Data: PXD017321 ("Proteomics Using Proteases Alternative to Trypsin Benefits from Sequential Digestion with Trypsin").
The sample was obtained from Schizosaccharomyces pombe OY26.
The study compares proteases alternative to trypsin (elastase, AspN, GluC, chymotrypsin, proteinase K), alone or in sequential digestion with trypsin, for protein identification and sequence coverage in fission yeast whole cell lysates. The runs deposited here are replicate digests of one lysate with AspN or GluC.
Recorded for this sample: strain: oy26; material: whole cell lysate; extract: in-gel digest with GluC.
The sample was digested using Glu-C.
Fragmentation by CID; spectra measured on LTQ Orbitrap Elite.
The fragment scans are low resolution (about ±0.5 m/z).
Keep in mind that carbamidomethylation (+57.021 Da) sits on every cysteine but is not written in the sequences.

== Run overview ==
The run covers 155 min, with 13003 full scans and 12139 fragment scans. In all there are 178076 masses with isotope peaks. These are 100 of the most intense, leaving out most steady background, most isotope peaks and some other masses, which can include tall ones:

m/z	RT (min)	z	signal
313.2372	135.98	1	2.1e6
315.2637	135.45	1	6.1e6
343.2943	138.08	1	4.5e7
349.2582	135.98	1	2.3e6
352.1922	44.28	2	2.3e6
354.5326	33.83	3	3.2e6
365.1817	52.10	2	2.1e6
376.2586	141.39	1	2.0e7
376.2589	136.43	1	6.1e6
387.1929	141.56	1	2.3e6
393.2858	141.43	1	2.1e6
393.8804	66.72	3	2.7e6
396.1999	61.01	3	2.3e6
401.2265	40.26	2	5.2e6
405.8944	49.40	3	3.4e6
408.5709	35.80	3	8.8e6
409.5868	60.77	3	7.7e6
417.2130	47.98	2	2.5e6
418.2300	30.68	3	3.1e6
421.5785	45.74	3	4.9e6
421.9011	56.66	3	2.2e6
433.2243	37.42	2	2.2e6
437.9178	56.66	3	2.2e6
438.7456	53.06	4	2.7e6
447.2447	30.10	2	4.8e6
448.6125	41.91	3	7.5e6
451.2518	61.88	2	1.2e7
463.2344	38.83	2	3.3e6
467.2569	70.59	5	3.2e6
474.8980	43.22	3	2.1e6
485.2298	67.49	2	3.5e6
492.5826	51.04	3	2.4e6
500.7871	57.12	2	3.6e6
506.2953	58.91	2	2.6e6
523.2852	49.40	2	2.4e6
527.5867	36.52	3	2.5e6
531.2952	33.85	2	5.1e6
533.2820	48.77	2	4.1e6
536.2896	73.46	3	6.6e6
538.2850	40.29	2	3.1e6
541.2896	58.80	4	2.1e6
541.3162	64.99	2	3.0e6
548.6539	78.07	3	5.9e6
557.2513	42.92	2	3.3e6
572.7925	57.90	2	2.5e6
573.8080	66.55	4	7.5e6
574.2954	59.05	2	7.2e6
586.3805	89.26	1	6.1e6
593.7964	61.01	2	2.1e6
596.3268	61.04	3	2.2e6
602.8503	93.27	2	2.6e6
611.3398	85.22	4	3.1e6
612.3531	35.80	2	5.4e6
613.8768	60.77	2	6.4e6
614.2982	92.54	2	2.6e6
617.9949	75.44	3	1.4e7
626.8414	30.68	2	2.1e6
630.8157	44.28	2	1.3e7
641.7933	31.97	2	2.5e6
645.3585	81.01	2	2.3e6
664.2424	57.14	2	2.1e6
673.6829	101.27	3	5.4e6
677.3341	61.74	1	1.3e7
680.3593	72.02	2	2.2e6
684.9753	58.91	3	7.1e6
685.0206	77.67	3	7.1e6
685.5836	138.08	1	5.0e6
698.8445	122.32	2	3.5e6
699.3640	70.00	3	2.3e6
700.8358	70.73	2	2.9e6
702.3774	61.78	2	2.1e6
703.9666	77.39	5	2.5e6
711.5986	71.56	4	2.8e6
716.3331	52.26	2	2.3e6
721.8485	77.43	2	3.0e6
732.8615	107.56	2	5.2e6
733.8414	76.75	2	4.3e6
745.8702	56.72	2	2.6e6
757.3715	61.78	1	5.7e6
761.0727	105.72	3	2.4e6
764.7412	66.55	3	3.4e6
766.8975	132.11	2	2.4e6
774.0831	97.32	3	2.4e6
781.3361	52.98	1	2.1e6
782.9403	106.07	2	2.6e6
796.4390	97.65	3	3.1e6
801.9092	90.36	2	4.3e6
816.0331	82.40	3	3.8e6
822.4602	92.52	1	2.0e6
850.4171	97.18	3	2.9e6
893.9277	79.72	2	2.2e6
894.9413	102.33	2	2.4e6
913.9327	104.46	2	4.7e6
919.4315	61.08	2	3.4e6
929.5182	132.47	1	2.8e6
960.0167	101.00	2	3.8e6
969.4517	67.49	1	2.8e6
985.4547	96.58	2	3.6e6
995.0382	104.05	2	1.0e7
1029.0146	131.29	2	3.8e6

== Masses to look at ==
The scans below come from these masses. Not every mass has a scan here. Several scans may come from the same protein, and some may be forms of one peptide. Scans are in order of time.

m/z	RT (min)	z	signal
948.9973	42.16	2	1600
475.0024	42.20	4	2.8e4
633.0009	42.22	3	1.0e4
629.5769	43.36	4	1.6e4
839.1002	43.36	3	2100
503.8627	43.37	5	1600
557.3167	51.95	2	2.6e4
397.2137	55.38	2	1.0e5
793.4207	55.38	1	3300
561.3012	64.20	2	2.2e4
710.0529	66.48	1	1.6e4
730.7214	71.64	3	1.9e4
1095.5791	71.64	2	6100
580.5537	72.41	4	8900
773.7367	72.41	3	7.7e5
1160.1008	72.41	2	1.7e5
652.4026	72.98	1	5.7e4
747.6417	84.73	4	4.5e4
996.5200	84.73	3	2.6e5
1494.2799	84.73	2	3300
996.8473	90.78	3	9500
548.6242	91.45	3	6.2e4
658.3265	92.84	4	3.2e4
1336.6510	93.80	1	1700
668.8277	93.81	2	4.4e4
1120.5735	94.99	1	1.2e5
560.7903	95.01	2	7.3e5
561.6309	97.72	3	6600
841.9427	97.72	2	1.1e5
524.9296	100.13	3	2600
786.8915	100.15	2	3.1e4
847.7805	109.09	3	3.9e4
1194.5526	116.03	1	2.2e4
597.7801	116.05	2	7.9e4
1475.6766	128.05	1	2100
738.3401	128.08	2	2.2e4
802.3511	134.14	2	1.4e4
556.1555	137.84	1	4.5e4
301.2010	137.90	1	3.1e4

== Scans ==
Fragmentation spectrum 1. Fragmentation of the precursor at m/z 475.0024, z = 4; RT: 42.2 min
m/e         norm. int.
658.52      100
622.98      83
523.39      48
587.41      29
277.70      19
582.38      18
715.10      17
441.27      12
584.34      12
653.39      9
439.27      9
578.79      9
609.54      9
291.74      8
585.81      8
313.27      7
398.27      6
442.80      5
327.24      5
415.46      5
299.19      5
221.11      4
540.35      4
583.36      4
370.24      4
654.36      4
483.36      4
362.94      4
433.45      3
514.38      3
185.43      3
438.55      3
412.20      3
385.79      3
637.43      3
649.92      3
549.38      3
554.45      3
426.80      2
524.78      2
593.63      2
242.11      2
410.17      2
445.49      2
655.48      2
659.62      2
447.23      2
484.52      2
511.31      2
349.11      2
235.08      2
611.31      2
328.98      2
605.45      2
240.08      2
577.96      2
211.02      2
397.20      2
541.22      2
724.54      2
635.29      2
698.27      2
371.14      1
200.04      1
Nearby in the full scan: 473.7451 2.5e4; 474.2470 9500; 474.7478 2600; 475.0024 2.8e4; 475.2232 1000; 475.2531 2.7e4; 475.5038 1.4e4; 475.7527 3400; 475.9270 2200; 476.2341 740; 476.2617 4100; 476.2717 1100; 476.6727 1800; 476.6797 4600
Putative peptide: AARVALAAQPRGTKDGADE
Estimated probability: 0.99
From: GTP-binding protein rho3 (rho3, O13928)
Annotated peaks: 658.52 y13^2 | 622.98 y12^2 | 523.39 y10^2 | 587.41 y11^2 | 582.38 b6 | 715.10 y14^2 | 441.27 a5 | 584.34 b18^3 | 653.39 b7 | 439.27 y13^3 | 609.54 y18^3 | 291.74 b6^2 | 398.27 b4 | 299.19 b3 | 583.36 b6 isotope | 654.36 b7 isotope | 426.80 b9^2

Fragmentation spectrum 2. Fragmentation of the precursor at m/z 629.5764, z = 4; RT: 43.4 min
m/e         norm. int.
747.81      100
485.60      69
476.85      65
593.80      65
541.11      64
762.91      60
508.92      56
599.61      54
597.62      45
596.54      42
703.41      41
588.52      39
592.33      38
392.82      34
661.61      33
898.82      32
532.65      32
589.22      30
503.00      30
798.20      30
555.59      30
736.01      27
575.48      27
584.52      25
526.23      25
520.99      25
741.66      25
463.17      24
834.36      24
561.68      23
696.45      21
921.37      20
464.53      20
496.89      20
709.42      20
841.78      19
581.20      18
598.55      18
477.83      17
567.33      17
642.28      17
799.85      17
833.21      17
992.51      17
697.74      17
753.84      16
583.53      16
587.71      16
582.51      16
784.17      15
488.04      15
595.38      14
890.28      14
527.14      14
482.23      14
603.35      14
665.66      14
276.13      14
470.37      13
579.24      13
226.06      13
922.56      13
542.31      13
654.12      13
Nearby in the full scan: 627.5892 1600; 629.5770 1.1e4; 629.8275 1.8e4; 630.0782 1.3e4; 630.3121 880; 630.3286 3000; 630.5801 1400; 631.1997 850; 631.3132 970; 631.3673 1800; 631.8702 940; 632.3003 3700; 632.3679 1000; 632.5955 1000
Putative peptide: VRSRVSPGLKLQSDASNQSNDKE
Estimated probability: 0.99
From: CDP-diacylglycerol--serine O-phosphatidyltransferase (pps1, O94584)
Annotated peaks: 476.85 b9^2 | 541.11 b10^2 | 762.91 b14^2 | 508.92 b14^3 | 599.61 b17^3 | 597.62 b11^2 or y11^2 | 592.33 y5 | 661.61 b12^2 or y12^2 | 898.82 b17^2 | 532.65 b15^3 | 798.20 b15^2 | 834.36 y7 | 921.37 y8 | 496.89 y9^2 | 841.78 b16^2 | 992.51 y9 | 482.23 b4-NH3 | 276.13 y2 | 922.56 y8 isotope

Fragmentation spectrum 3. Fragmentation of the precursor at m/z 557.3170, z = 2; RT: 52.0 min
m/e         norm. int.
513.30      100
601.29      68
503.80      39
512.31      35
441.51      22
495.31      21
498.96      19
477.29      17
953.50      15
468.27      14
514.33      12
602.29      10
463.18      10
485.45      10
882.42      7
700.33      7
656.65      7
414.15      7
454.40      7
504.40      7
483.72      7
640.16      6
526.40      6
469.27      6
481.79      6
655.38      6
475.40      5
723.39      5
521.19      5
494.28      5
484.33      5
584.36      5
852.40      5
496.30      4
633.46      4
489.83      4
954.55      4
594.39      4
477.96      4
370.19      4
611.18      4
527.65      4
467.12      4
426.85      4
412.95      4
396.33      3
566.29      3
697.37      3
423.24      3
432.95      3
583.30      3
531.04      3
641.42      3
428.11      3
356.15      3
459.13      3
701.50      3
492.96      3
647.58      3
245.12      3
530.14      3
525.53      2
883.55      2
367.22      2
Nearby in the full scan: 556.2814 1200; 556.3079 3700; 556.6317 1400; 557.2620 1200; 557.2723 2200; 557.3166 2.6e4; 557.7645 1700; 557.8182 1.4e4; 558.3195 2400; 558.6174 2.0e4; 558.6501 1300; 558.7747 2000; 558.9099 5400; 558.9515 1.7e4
Putative peptide: KLATVPSGGAAAA
Estimated probability: 0.99
From: Large ribosomal subunit protein P2C (rpp203, O14317)
Annotated peaks: 513.30 b5 | 601.29 y8 | 503.80 b12-H2O^2 | 495.31 b5-H2O | 477.29 b11^2 | 953.50 b11 | 468.27 b11-H2O^2 | 514.33 b5 isotope | 602.29 y8 isotope | 485.45 a5 | 882.42 b10 | 700.33 y9 | 414.15 b4 | 954.55 b11 isotope | 697.37 b7 | 583.30 y8-H2O | 701.50 y9 isotope | 883.55 b10 isotope

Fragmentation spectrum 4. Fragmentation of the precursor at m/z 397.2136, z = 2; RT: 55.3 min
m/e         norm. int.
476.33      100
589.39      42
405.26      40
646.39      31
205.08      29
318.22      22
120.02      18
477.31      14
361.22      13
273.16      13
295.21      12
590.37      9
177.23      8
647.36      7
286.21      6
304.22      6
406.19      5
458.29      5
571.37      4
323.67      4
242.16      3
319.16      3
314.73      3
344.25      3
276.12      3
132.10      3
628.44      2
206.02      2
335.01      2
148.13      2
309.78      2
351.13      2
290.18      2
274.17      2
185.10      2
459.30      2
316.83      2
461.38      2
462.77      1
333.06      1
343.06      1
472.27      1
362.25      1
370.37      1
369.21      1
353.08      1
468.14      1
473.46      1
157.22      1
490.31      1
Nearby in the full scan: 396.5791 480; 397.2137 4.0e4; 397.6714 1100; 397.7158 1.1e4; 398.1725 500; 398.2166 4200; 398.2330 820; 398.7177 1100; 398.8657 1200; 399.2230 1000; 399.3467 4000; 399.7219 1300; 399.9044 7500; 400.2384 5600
Putative peptide: FGLATRE
Estimated probability: 0.99
From: Aspartic proteinase sxa1 (sxa1, P32834)
Annotated peaks: 476.33 y4 | 589.39 y5 | 405.26 y3 | 646.39 y6 | 205.08 b2 | 318.22 b3 | 477.31 y4 isotope | 361.22 a4 | 295.21 y5^2 | 590.37 y5 isotope | 177.23 a2 | 647.36 y6 isotope | 304.22 y2 | 406.19 y3 isotope | 458.29 y4-H2O | 571.37 y5-H2O | 148.13 y1

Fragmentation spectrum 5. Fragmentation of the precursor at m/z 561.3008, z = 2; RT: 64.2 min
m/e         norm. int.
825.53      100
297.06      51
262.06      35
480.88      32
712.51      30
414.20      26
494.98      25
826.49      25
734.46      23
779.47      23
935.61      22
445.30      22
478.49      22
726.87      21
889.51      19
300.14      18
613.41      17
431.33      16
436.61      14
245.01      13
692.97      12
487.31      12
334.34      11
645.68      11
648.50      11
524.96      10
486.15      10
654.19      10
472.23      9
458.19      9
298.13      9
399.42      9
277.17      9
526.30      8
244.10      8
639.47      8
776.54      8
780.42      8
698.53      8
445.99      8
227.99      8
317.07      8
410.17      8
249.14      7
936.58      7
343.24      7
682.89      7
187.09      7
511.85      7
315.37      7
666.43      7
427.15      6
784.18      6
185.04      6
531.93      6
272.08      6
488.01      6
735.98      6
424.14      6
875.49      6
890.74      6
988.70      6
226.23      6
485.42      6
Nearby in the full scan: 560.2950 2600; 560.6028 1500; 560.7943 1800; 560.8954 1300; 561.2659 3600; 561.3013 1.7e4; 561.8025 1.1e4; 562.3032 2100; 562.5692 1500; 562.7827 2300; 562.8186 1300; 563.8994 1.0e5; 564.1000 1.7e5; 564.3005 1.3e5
Putative peptide: not identified

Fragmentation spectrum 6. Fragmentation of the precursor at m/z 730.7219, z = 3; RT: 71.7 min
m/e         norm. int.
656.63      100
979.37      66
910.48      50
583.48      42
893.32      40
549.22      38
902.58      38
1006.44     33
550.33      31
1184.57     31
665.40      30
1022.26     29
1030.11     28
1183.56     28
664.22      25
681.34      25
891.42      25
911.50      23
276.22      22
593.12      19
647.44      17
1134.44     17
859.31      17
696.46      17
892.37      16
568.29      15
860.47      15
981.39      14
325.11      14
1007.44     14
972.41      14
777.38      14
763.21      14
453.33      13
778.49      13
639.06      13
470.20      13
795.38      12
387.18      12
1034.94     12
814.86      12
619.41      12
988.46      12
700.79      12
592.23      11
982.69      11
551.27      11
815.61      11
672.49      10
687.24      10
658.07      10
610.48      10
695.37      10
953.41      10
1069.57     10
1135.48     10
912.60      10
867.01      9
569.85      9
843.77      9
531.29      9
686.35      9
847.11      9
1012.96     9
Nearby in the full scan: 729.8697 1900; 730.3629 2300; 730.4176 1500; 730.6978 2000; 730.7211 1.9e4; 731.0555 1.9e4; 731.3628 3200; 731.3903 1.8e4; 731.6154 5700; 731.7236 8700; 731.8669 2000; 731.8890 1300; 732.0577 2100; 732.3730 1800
Putative peptide: KLATVPSGGAAAAAAPAAAGGAAPAAE
Estimated probability: 0.90
From: Large ribosomal subunit protein P2C (rpp203, O14317)
Annotated peaks: 902.58 b23^2 | 1022.26 b26^2 | 568.29 y7-H2O | 387.18 y4 | 619.41 b15^2 | 610.48 b6 or b15-H2O^2 | 953.41 y12 or b11 | 867.01 b22^2

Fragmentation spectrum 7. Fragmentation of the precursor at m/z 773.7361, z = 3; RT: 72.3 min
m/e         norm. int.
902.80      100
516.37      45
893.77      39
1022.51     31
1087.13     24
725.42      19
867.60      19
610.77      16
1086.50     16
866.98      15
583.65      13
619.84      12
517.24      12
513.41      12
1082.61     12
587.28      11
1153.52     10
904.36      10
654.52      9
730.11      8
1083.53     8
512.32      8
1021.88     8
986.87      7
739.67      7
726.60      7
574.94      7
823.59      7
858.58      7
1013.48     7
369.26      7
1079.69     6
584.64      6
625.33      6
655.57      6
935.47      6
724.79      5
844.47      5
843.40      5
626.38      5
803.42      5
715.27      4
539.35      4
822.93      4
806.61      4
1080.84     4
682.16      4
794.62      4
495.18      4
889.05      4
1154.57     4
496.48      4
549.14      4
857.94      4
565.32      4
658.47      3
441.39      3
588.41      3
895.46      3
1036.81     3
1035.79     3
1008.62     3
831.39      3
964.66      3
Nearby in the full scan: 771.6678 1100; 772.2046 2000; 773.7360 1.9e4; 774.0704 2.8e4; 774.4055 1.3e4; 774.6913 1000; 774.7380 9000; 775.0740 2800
Compared with scan 6, the neutral mass is about 129.04 Da heavier. Recurring here: that scan's b15^2, b22^2, b23^2 and b26^2. Shifted by that mass: scan 6's y4 to 516.37 (y5 here).
Putative peptide: KLATVPSGGAAAAAAPAAAGGAAPAAEE
Estimated probability: 0.99
From: Large ribosomal subunit protein P2C (rpp203, O14317)
Annotated peaks: 902.80 b23^2 | 516.37 y5 | 893.77 b23-H2O^2 | 1022.51 b26^2 | 1086.50 b27^2 | 866.98 b22^2 | 619.84 b15^2 | 517.24 y5 isotope | 513.41 b5 | 1082.61 y13 | 587.28 y6 | 1153.52 y14 | 730.11 b18-H2O^2 | 1083.53 y13 isotope | 843.40 y10 | 715.27 y8 | 1154.57 y14 isotope | 658.47 y7 | 588.41 y6 isotope

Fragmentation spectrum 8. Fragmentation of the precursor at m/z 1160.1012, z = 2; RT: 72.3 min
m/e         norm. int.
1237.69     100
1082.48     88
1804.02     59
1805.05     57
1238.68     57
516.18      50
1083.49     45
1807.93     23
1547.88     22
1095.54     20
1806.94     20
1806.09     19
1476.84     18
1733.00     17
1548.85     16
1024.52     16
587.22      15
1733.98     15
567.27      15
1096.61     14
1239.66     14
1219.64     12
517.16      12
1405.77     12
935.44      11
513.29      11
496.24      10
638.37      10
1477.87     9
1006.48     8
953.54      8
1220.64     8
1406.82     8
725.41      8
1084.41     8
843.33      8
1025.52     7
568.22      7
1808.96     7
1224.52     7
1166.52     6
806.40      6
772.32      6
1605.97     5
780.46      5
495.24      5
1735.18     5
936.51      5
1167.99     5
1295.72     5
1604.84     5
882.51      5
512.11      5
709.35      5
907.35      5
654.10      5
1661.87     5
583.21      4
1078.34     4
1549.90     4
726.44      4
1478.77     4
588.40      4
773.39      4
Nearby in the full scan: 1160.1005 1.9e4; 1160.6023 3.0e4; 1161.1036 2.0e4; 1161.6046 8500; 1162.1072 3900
The same neutral mass as scan 7, in a different charge state and at about the same time. Shared peaks include that scan's b5, y5, y6, y10 and y13.
Putative peptide: KLATVPSGGAAAAAAPAAAGGAAPAAEE
Estimated probability: 0.99
From: Large ribosomal subunit protein P2C (rpp203, O14317)
Annotated peaks: 1237.69 b15 | 1082.48 y13 | 1804.02 b23 | 1805.05 b23 isotope | 1238.68 b15 isotope | 516.18 y5 | 1083.49 y13 isotope | 1547.88 b19 | 1095.54 b13 | 1476.84 b18 | 1733.00 b22 | 1548.85 b19 isotope | 1024.52 b12 | 587.22 y6 | 1733.98 b22 isotope | 1096.61 b13 isotope | 1219.64 b15-H2O | 517.16 y5 isotope | 1405.77 b17 | 935.44 b11-H2O | 513.29 b5 | 496.24 b5-NH3 | 1477.87 b18 isotope | 1006.48 b12-H2O | 953.54 b11 | 1406.82 b17 isotope | 843.33 y10 | 1025.52 b12 isotope | 1224.52 y15 | 1166.52 b14 | 772.32 y9 | 495.24 b5-H2O | 1295.72 y16 | 882.51 b10 | 1661.87 b21 | 588.40 y6 isotope

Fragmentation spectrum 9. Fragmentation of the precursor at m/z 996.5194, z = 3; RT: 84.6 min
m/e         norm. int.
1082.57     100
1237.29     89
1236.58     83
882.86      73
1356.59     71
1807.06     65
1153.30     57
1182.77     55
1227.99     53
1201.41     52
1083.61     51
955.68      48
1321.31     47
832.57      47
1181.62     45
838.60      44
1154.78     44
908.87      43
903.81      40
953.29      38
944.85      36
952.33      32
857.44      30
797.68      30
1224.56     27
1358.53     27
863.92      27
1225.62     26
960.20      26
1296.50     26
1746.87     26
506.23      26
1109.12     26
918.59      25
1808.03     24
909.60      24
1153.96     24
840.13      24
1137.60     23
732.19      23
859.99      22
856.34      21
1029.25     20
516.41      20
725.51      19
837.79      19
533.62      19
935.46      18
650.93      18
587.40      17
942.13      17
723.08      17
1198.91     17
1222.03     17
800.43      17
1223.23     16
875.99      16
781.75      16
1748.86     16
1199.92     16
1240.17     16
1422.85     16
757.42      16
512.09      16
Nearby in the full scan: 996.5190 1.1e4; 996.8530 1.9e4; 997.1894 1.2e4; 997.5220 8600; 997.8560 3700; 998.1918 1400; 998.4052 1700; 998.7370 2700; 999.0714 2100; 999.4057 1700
Compared with scan 8, the neutral mass is about 668.35 Da heavier. The peaks in common include that scan's y5, y6 and y15. Moved by the same mass: that scan's b5 to 1181.62 (b12 here).
Putative peptide: LIAAGNEKLATVPSGGAAAAAAPAAAGGAAPAAEE
Estimated probability: 0.90
From: Large ribosomal subunit protein P2C (rpp203, O14317)
Annotated peaks: 1082.57 y13 or b11 | 1236.58 b30^2 | 882.86 b20^2 | 1356.59 b33^2 | 1807.06 y23 | 1153.30 y14 | 1201.41 b29^2 | 1181.62 b12 | 953.29 b22^2 | 1224.56 y15 | 1225.62 y15 isotope | 1808.03 y23 isotope | 1137.60 b27^2 | 516.41 y5 | 587.40 y6 | 1422.85 b15

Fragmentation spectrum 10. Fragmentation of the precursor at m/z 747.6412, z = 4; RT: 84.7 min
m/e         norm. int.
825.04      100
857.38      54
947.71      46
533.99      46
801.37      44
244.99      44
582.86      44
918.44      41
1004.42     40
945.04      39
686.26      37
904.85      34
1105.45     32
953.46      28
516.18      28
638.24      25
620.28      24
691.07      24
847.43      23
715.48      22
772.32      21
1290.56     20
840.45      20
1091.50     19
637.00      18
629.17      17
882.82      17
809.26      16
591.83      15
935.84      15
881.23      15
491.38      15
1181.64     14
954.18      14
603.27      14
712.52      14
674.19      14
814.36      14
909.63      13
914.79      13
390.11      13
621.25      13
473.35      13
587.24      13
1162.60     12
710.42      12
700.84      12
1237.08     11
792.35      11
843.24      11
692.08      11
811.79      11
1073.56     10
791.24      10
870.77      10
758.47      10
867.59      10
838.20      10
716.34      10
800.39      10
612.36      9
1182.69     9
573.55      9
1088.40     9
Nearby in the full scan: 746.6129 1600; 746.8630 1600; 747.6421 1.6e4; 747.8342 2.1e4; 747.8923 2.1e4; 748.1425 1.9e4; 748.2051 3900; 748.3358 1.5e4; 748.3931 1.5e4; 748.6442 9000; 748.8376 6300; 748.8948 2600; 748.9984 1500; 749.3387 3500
The same neutral mass as scan 9, in a different charge state and at about the same time. Shared peaks include scan 9's b12, b20^2, y5 and y6.
Putative peptide: LIAAGNEKLATVPSGGAAAAAAPAAAGGAAPAAEE
Estimated probability: 0.90
From: Large ribosomal subunit protein P2C (rpp203, O14317)
Annotated peaks: 918.44 b21^2 | 516.18 y5 | 847.43 b19^2 | 715.48 y8 | 772.32 y9 | 882.82 b20^2 | 491.38 b10^2 | 1181.64 b12 | 587.24 y6 | 1237.08 b30^2 | 843.24 y10 | 1073.56 b25^2 | 716.34 y8 isotope | 1182.69 b12 isotope

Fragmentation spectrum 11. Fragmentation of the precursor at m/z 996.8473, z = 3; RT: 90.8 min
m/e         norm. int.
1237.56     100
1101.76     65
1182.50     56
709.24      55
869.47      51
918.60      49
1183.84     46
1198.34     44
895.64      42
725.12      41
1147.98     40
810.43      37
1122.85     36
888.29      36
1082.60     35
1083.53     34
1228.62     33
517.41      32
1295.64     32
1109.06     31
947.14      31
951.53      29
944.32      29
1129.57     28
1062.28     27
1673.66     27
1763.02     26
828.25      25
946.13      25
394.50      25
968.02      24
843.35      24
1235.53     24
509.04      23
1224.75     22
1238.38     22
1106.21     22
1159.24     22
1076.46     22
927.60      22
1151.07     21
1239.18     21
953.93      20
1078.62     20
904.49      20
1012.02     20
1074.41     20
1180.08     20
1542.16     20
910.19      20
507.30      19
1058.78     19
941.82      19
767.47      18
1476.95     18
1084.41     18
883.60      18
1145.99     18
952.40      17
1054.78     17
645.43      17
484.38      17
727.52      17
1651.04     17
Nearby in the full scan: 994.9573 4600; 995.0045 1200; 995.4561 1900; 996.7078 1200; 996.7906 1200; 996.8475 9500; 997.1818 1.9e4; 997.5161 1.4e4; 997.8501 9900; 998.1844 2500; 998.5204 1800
Against scan 10, the neutral mass is about 0.98 Da heavier. The peaks in common include that scan's b21^2, b30^2 and y10.
Putative peptide: LIAAGN(+0.98)EKLATVPSGGAAAAAAPAAAGGAAPAAEE
Estimated probability: 0.75
From: Large ribosomal subunit protein P2C (rpp203, O14317), if the peptide is right
Annotated peaks: 1237.56 b30^2 | 1182.50 b12 | 918.60 b21^2 | 1082.60 y13 | 1295.64 y16 | 1109.06 b26^2 | 843.35 y10 | 1224.75 y29^2 or y15 | 1151.07 y28-H2O^2 | 953.93 b22^2 | 767.47 b17-H2O^2

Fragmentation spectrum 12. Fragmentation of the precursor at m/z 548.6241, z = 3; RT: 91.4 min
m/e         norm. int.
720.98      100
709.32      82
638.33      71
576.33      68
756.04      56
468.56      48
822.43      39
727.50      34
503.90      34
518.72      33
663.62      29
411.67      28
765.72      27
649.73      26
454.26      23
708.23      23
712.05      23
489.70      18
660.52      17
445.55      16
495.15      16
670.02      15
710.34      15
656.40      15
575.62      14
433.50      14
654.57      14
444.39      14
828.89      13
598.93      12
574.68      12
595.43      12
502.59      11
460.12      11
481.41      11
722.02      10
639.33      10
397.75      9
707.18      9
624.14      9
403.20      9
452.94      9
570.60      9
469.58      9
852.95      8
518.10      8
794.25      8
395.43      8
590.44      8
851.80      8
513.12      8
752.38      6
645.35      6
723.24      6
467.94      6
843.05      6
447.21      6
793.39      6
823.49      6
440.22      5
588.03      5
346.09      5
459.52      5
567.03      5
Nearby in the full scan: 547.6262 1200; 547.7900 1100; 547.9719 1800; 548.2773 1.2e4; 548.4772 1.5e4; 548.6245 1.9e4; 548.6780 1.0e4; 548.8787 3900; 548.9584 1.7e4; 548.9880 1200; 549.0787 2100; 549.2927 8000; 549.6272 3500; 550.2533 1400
Putative peptide: none found

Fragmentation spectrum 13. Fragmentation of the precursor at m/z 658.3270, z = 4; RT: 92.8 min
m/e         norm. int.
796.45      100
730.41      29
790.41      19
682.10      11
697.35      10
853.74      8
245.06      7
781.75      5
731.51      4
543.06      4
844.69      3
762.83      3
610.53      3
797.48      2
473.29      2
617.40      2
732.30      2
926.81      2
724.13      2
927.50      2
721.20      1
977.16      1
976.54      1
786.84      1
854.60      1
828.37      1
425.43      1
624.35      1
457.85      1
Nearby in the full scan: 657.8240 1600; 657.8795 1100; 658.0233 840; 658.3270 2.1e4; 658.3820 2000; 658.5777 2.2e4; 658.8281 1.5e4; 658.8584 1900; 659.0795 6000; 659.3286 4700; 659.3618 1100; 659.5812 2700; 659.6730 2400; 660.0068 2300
Putative peptide: RVTQRASDAVYDVEDFVHVPTPE
Estimated probability: 0.99
From: Probable lysophospholipase 2 (plb2, Q9UTH5)
Annotated peaks: 730.41 b19^3 | 790.41 b21-H2O^3 or b21-NH3^3 | 682.10 b12^2 | 697.35 b18^3 | 853.74 b15^2 | 245.06 y2 | 543.06 b10^2 | 844.69 b15-H2O^2

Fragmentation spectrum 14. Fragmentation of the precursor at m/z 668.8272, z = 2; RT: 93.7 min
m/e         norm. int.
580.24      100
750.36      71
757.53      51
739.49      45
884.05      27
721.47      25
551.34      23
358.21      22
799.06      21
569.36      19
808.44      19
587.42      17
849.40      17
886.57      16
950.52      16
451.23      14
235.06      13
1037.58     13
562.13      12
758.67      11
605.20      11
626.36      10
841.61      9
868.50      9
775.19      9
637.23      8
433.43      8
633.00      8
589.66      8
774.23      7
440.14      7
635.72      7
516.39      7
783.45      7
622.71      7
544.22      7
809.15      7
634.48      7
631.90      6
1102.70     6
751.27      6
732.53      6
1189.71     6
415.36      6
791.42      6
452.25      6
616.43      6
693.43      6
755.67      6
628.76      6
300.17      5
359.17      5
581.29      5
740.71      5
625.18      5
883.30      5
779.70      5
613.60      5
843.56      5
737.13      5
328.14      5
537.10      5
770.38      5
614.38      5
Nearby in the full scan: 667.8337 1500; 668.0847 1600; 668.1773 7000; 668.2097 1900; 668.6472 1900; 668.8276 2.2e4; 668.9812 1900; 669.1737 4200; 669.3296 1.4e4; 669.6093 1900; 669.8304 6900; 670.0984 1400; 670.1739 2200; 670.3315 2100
Putative peptide: SVLSTVGIESESE
Estimated probability: 0.99
From: Large ribosomal subunit protein P2C (rpp203, O14317)
Annotated peaks: 580.24 y5 | 750.36 y7 | 757.53 b8 | 739.49 b8-H2O | 569.36 b6-H2O | 587.42 b6 | 849.40 y8 | 886.57 b9 | 950.52 y9 | 451.23 y4 | 235.06 y2 | 1037.58 y10 | 758.67 b8 isotope | 626.36 b7-H2O | 868.50 b9-H2O | 1102.70 b11 | 751.27 y7 isotope | 1189.71 b12 | 452.25 y4 isotope | 616.43 a7 | 693.43 y6 | 300.17 b3 | 581.29 y5 isotope

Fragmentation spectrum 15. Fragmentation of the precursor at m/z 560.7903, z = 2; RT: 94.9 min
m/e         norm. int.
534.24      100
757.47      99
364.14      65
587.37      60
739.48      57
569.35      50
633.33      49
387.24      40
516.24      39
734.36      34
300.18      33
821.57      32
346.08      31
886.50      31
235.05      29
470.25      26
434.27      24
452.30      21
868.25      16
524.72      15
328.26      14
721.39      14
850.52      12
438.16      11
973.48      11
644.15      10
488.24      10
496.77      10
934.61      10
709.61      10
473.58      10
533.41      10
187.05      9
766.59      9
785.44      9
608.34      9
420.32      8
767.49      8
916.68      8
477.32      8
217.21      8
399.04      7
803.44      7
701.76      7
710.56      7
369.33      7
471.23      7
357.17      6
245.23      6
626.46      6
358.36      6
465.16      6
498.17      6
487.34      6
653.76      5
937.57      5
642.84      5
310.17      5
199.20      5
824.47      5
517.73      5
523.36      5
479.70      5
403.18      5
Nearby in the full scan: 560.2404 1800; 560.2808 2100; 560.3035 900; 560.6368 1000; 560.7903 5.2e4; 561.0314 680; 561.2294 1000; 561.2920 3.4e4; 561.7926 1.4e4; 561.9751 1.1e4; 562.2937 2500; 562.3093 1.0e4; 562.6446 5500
Against scan 14, the neutral mass is about 216.07 Da lighter. Recurring here: that scan's b3, b6, b8, b9 and y2. Moved by the same mass: that scan's b12 to 973.48 (b10 here), y5 to 364.14 (y3 here), y6 to 477.32 (y4 here), y7 to 534.24 (y5 here), y8 to 633.33 (y6 here).
Putative peptide: SVLSTVGIESE
Estimated probability: 0.99
From: Large ribosomal subunit protein P2C (rpp203, O14317)
Annotated peaks: 534.24 y5 | 757.47 b8 | 364.14 y3 | 587.37 b6 | 739.48 b8-H2O | 569.35 b6-H2O | 633.33 y6 | 387.24 b4 | 734.36 y7 | 300.18 b3 | 821.57 y8 | 346.08 y3-H2O | 886.50 b9 | 235.05 y2 | 470.25 b5-H2O | 973.48 b10 | 488.24 b5 | 934.61 y9 | 187.05 b2 | 477.32 y4 | 803.44 y8-H2O | 369.33 b4-H2O | 471.23 b5-H2O isotope | 626.46 b7-H2O

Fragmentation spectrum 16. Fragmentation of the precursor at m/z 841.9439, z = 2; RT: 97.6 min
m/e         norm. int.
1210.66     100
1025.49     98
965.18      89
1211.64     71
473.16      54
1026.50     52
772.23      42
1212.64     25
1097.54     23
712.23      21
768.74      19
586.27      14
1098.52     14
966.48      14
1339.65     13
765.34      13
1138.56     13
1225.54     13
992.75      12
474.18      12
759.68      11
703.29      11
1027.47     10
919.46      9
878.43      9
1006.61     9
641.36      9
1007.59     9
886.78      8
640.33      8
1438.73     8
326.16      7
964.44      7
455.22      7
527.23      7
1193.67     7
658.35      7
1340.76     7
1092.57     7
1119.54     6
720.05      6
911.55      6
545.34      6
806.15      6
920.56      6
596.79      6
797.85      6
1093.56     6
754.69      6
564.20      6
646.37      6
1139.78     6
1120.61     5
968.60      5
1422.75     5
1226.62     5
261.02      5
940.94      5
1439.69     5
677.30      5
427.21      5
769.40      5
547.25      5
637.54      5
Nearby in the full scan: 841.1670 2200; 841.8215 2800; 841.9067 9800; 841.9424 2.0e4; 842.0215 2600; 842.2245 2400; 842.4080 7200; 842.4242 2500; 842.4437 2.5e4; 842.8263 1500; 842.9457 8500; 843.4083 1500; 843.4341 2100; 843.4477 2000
Putative peptide: IMVNSLPRGELPDLE
Estimated probability: 0.99
From: Probable lysophospholipase 2 (plb2, Q9UTH5)
Annotated peaks: 1210.66 b11 | 1025.49 y9 | 1211.64 b11 isotope | 473.16 y4 | 1026.50 y9 isotope | 772.23 y7 | 1097.54 b10 | 586.27 y5 | 1098.52 b10 isotope | 1339.65 y12 | 1138.56 y10 | 1225.54 y11 | 474.18 y4 isotope | 641.36 b6-NH3 | 640.33 b6-H2O | 1438.73 y13 | 326.16 b3-H2O | 455.22 y4-H2O | 527.23 b5-H2O | 1193.67 b11-NH3 | 658.35 b6 | 1340.76 y12 isotope | 720.05 y13^2 | 911.55 b8 | 545.34 b5 | 968.60 b9 | 1422.75 b13 | 1226.62 y11 isotope | 261.02 y2 | 1439.69 y13 isotope

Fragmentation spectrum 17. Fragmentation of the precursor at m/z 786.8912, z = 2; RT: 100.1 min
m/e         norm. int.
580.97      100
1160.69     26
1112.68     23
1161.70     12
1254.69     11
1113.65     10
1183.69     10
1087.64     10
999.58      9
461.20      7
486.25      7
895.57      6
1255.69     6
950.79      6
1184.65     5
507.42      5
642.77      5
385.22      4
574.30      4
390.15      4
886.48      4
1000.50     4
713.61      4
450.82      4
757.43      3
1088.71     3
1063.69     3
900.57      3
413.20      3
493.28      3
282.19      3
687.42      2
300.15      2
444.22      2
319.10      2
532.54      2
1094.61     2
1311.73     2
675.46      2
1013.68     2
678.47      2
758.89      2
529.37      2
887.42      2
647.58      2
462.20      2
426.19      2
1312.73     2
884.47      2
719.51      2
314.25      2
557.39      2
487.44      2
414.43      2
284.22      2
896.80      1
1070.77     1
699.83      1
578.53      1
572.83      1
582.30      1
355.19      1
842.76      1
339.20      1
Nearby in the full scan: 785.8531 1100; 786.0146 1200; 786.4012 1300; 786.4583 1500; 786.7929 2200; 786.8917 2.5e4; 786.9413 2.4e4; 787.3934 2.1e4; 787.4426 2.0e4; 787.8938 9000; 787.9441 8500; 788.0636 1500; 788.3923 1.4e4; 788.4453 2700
Putative peptide: LDGKDIDELIAAGNE
Estimated probability: 0.99
From: Large ribosomal subunit protein P2C (rpp203, O14317)
Annotated peaks: 1112.68 b10 | 1254.69 b12 | 1113.65 b10 isotope | 1183.69 b11 | 999.58 b9 | 461.20 y5 | 1255.69 b12 isotope | 1184.65 b11 isotope | 574.30 y6 | 390.15 y4 | 886.48 b8 | 1000.50 b9 isotope | 757.43 b7 | 687.42 y7 | 444.22 y5-NH3 | 319.10 y3 | 1094.61 b10-H2O | 1311.73 b13 | 887.42 b8 isotope | 462.20 y5 isotope | 1312.73 b13 isotope

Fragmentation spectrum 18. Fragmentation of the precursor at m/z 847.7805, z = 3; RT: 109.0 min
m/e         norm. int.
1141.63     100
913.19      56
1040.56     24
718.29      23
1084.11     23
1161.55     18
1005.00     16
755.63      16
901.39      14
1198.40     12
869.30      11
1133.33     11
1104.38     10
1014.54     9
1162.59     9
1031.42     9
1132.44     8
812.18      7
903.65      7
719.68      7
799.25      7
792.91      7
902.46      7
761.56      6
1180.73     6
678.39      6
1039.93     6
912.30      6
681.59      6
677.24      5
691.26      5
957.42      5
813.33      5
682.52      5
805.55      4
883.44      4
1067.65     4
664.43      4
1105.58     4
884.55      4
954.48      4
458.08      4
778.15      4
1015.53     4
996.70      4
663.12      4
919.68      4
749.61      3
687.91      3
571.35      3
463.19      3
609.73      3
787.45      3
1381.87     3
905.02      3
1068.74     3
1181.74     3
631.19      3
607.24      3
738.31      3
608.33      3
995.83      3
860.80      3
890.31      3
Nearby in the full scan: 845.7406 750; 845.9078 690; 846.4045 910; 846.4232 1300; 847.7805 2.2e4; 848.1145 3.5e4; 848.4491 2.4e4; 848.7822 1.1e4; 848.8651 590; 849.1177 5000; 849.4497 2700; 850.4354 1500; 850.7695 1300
Putative peptide: MKYLAAYLLLTVGGKNSPSASDIE
Estimated probability: 0.99
From: Large ribosomal subunit protein P2C (rpp203, O14317)
Annotated peaks: 1040.56 b20^2 | 718.29 y7 | 1161.55 y12 | 1005.00 b19^2 | 901.39 y9-H2O | 869.30 b16^2 | 1104.38 y11 | 1162.59 y12 isotope | 1031.42 b20-H2O^2 or b20-NH3^2 | 812.18 b15^2 | 902.46 y9-H2O isotope | 1180.73 b10 | 678.39 b6 | 1067.65 b9 | 1105.58 y11 isotope | 954.48 b8 | 463.19 y4 | 1068.74 b9 isotope | 1181.74 b10 isotope | 607.24 b5

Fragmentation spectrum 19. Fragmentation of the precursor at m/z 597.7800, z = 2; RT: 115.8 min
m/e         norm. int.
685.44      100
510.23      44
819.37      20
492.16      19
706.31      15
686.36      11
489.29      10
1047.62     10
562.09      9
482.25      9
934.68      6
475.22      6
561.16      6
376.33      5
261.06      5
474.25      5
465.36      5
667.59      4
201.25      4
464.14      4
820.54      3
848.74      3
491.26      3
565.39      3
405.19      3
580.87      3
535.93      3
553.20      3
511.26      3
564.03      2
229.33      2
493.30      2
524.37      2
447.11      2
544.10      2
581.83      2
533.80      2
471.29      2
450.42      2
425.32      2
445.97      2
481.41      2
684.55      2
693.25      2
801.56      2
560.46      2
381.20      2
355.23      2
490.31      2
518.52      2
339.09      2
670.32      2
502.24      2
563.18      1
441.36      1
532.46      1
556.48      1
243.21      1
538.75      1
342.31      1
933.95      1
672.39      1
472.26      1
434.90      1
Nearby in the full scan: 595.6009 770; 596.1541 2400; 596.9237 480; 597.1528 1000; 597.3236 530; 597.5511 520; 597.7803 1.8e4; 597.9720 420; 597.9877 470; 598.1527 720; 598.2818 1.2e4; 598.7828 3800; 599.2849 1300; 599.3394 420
Putative peptide: DSSGYPVLDLE
Estimated probability: 0.99
From: Aspartic proteinase sxa1 (sxa1, P32834)
Annotated peaks: 685.44 y6 | 510.23 b5 | 819.37 b8 | 492.16 b5-H2O | 706.31 b7 | 686.36 y6 isotope | 489.29 y4 | 1047.62 b10 | 482.25 a5 | 376.33 y3 | 261.06 y2 | 820.54 b8 isotope | 511.26 b5 isotope | 493.30 b5-H2O isotope | 471.29 y4-H2O | 490.31 y4 isotope

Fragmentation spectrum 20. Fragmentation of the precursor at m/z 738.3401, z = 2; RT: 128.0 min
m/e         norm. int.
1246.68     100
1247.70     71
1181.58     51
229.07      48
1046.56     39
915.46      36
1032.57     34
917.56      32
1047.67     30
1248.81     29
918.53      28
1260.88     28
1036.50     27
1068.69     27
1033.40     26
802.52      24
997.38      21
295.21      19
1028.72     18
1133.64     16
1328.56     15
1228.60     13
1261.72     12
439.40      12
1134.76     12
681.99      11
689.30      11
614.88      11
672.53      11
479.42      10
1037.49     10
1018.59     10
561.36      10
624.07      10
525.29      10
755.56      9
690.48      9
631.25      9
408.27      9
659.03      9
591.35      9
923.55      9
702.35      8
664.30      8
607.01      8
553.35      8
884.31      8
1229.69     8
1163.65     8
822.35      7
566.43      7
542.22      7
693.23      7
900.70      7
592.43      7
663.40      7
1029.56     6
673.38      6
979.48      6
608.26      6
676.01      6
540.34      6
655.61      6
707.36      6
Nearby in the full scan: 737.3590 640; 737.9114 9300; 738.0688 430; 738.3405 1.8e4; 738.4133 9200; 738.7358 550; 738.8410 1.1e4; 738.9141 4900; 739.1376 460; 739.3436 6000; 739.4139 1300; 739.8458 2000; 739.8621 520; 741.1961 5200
Putative peptide: STSGDICYLALFE
Estimated probability: 0.99
From: Aspartic proteinase sxa1 (sxa1, P32834)
Annotated peaks: 1181.58 b11 | 915.46 y7 | 1068.69 b10 | 997.38 b9 | 295.21 y2 | 1028.72 y8 | 1328.56 b12 | 479.42 y4 | 561.36 b6 | 755.56 y6 | 408.27 y3 | 884.31 b8 | 1163.65 b11-H2O | 693.23 a7 | 1029.56 y8 isotope | 979.48 b9-H2O

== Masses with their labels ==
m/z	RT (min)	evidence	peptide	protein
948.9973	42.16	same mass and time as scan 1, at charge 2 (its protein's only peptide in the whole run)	AARVALAAQPRGTKDGADE	rho3 (rests on one peptide)
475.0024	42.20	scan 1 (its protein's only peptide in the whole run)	AARVALAAQPRGTKDGADE	rho3 (rests on one peptide)
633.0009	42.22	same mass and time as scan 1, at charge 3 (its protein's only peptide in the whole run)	AARVALAAQPRGTKDGADE	rho3 (rests on one peptide)
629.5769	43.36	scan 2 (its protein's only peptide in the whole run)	VRSRVSPGLKLQSDASNQSNDKE	pps1 (rests on one peptide)
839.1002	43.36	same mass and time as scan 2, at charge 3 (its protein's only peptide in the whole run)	VRSRVSPGLKLQSDASNQSNDKE	pps1 (rests on one peptide)
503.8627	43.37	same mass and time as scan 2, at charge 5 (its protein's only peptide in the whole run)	VRSRVSPGLKLQSDASNQSNDKE	pps1 (rests on one peptide)
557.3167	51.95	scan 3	KLATVPSGGAAAA	rpp203
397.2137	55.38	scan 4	FGLATRE	sxa1
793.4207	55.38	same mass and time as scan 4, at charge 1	FGLATRE	sxa1
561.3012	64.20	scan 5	unknown	-
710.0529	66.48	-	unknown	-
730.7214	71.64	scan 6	KLATVPSGGAAAAAAPAAAGGAAPAAE	rpp203
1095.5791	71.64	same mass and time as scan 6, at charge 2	KLATVPSGGAAAAAAPAAAGGAAPAAE	rpp203
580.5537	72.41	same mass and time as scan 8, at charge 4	KLATVPSGGAAAAAAPAAAGGAAPAAEE	rpp203
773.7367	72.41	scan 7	KLATVPSGGAAAAAAPAAAGGAAPAAEE	rpp203
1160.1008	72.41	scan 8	KLATVPSGGAAAAAAPAAAGGAAPAAEE	rpp203
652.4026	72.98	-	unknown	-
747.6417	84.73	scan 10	LIAAGNEKLATVPSGGAAAAAAPAAAGGAAPAAEE	rpp203
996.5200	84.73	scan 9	LIAAGNEKLATVPSGGAAAAAAPAAAGGAAPAAEE	rpp203
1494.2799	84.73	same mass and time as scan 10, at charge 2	LIAAGNEKLATVPSGGAAAAAAPAAAGGAAPAAEE	rpp203
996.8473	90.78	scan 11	LIAAGN(+0.98)EKLATVPSGGAAAAAAPAAAGGAAPAAEE (uncertain)	rpp203, if the peptide is right
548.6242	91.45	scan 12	unknown	-
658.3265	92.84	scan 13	RVTQRASDAVYDVEDFVHVPTPE	plb2
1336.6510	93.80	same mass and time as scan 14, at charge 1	SVLSTVGIESESE	rpp203
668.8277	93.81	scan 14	SVLSTVGIESESE	rpp203
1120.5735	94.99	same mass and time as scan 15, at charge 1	SVLSTVGIESE	rpp203
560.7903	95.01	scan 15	SVLSTVGIESE	rpp203
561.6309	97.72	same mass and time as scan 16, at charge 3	IMVNSLPRGELPDLE	plb2
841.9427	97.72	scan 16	IMVNSLPRGELPDLE	plb2
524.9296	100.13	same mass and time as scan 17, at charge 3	LDGKDIDELIAAGNE	rpp203
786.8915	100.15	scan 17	LDGKDIDELIAAGNE	rpp203
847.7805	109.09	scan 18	MKYLAAYLLLTVGGKNSPSASDIE	rpp203
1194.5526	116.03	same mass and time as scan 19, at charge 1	DSSGYPVLDLE	sxa1
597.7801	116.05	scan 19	DSSGYPVLDLE	sxa1
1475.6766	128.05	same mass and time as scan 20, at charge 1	STSGDICYLALFE	sxa1
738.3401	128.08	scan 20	STSGDICYLALFE	sxa1
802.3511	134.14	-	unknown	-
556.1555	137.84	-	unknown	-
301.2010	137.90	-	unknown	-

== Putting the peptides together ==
- Scans 3, 6, 7, 8, 9, 10, 14, 15, 17 and 18: 8 peptides of Large ribosomal subunit protein P2C (rpp203, O14317). These scans cover residues 1-37 and 46-88 of its 110 residues. Scan 11 may belong here too.
- Scans 4, 19 and 20: 3 peptides of Aspartic proteinase sxa1 (sxa1, P32834). These scans cover residues 59-69, 190-196 and 392-404 of its 533 residues.
- Scans 13 and 16: 2 peptides of Probable lysophospholipase 2 (plb2, Q9UTH5). These scans cover residues 59-73 and 459-481 of its 644 residues.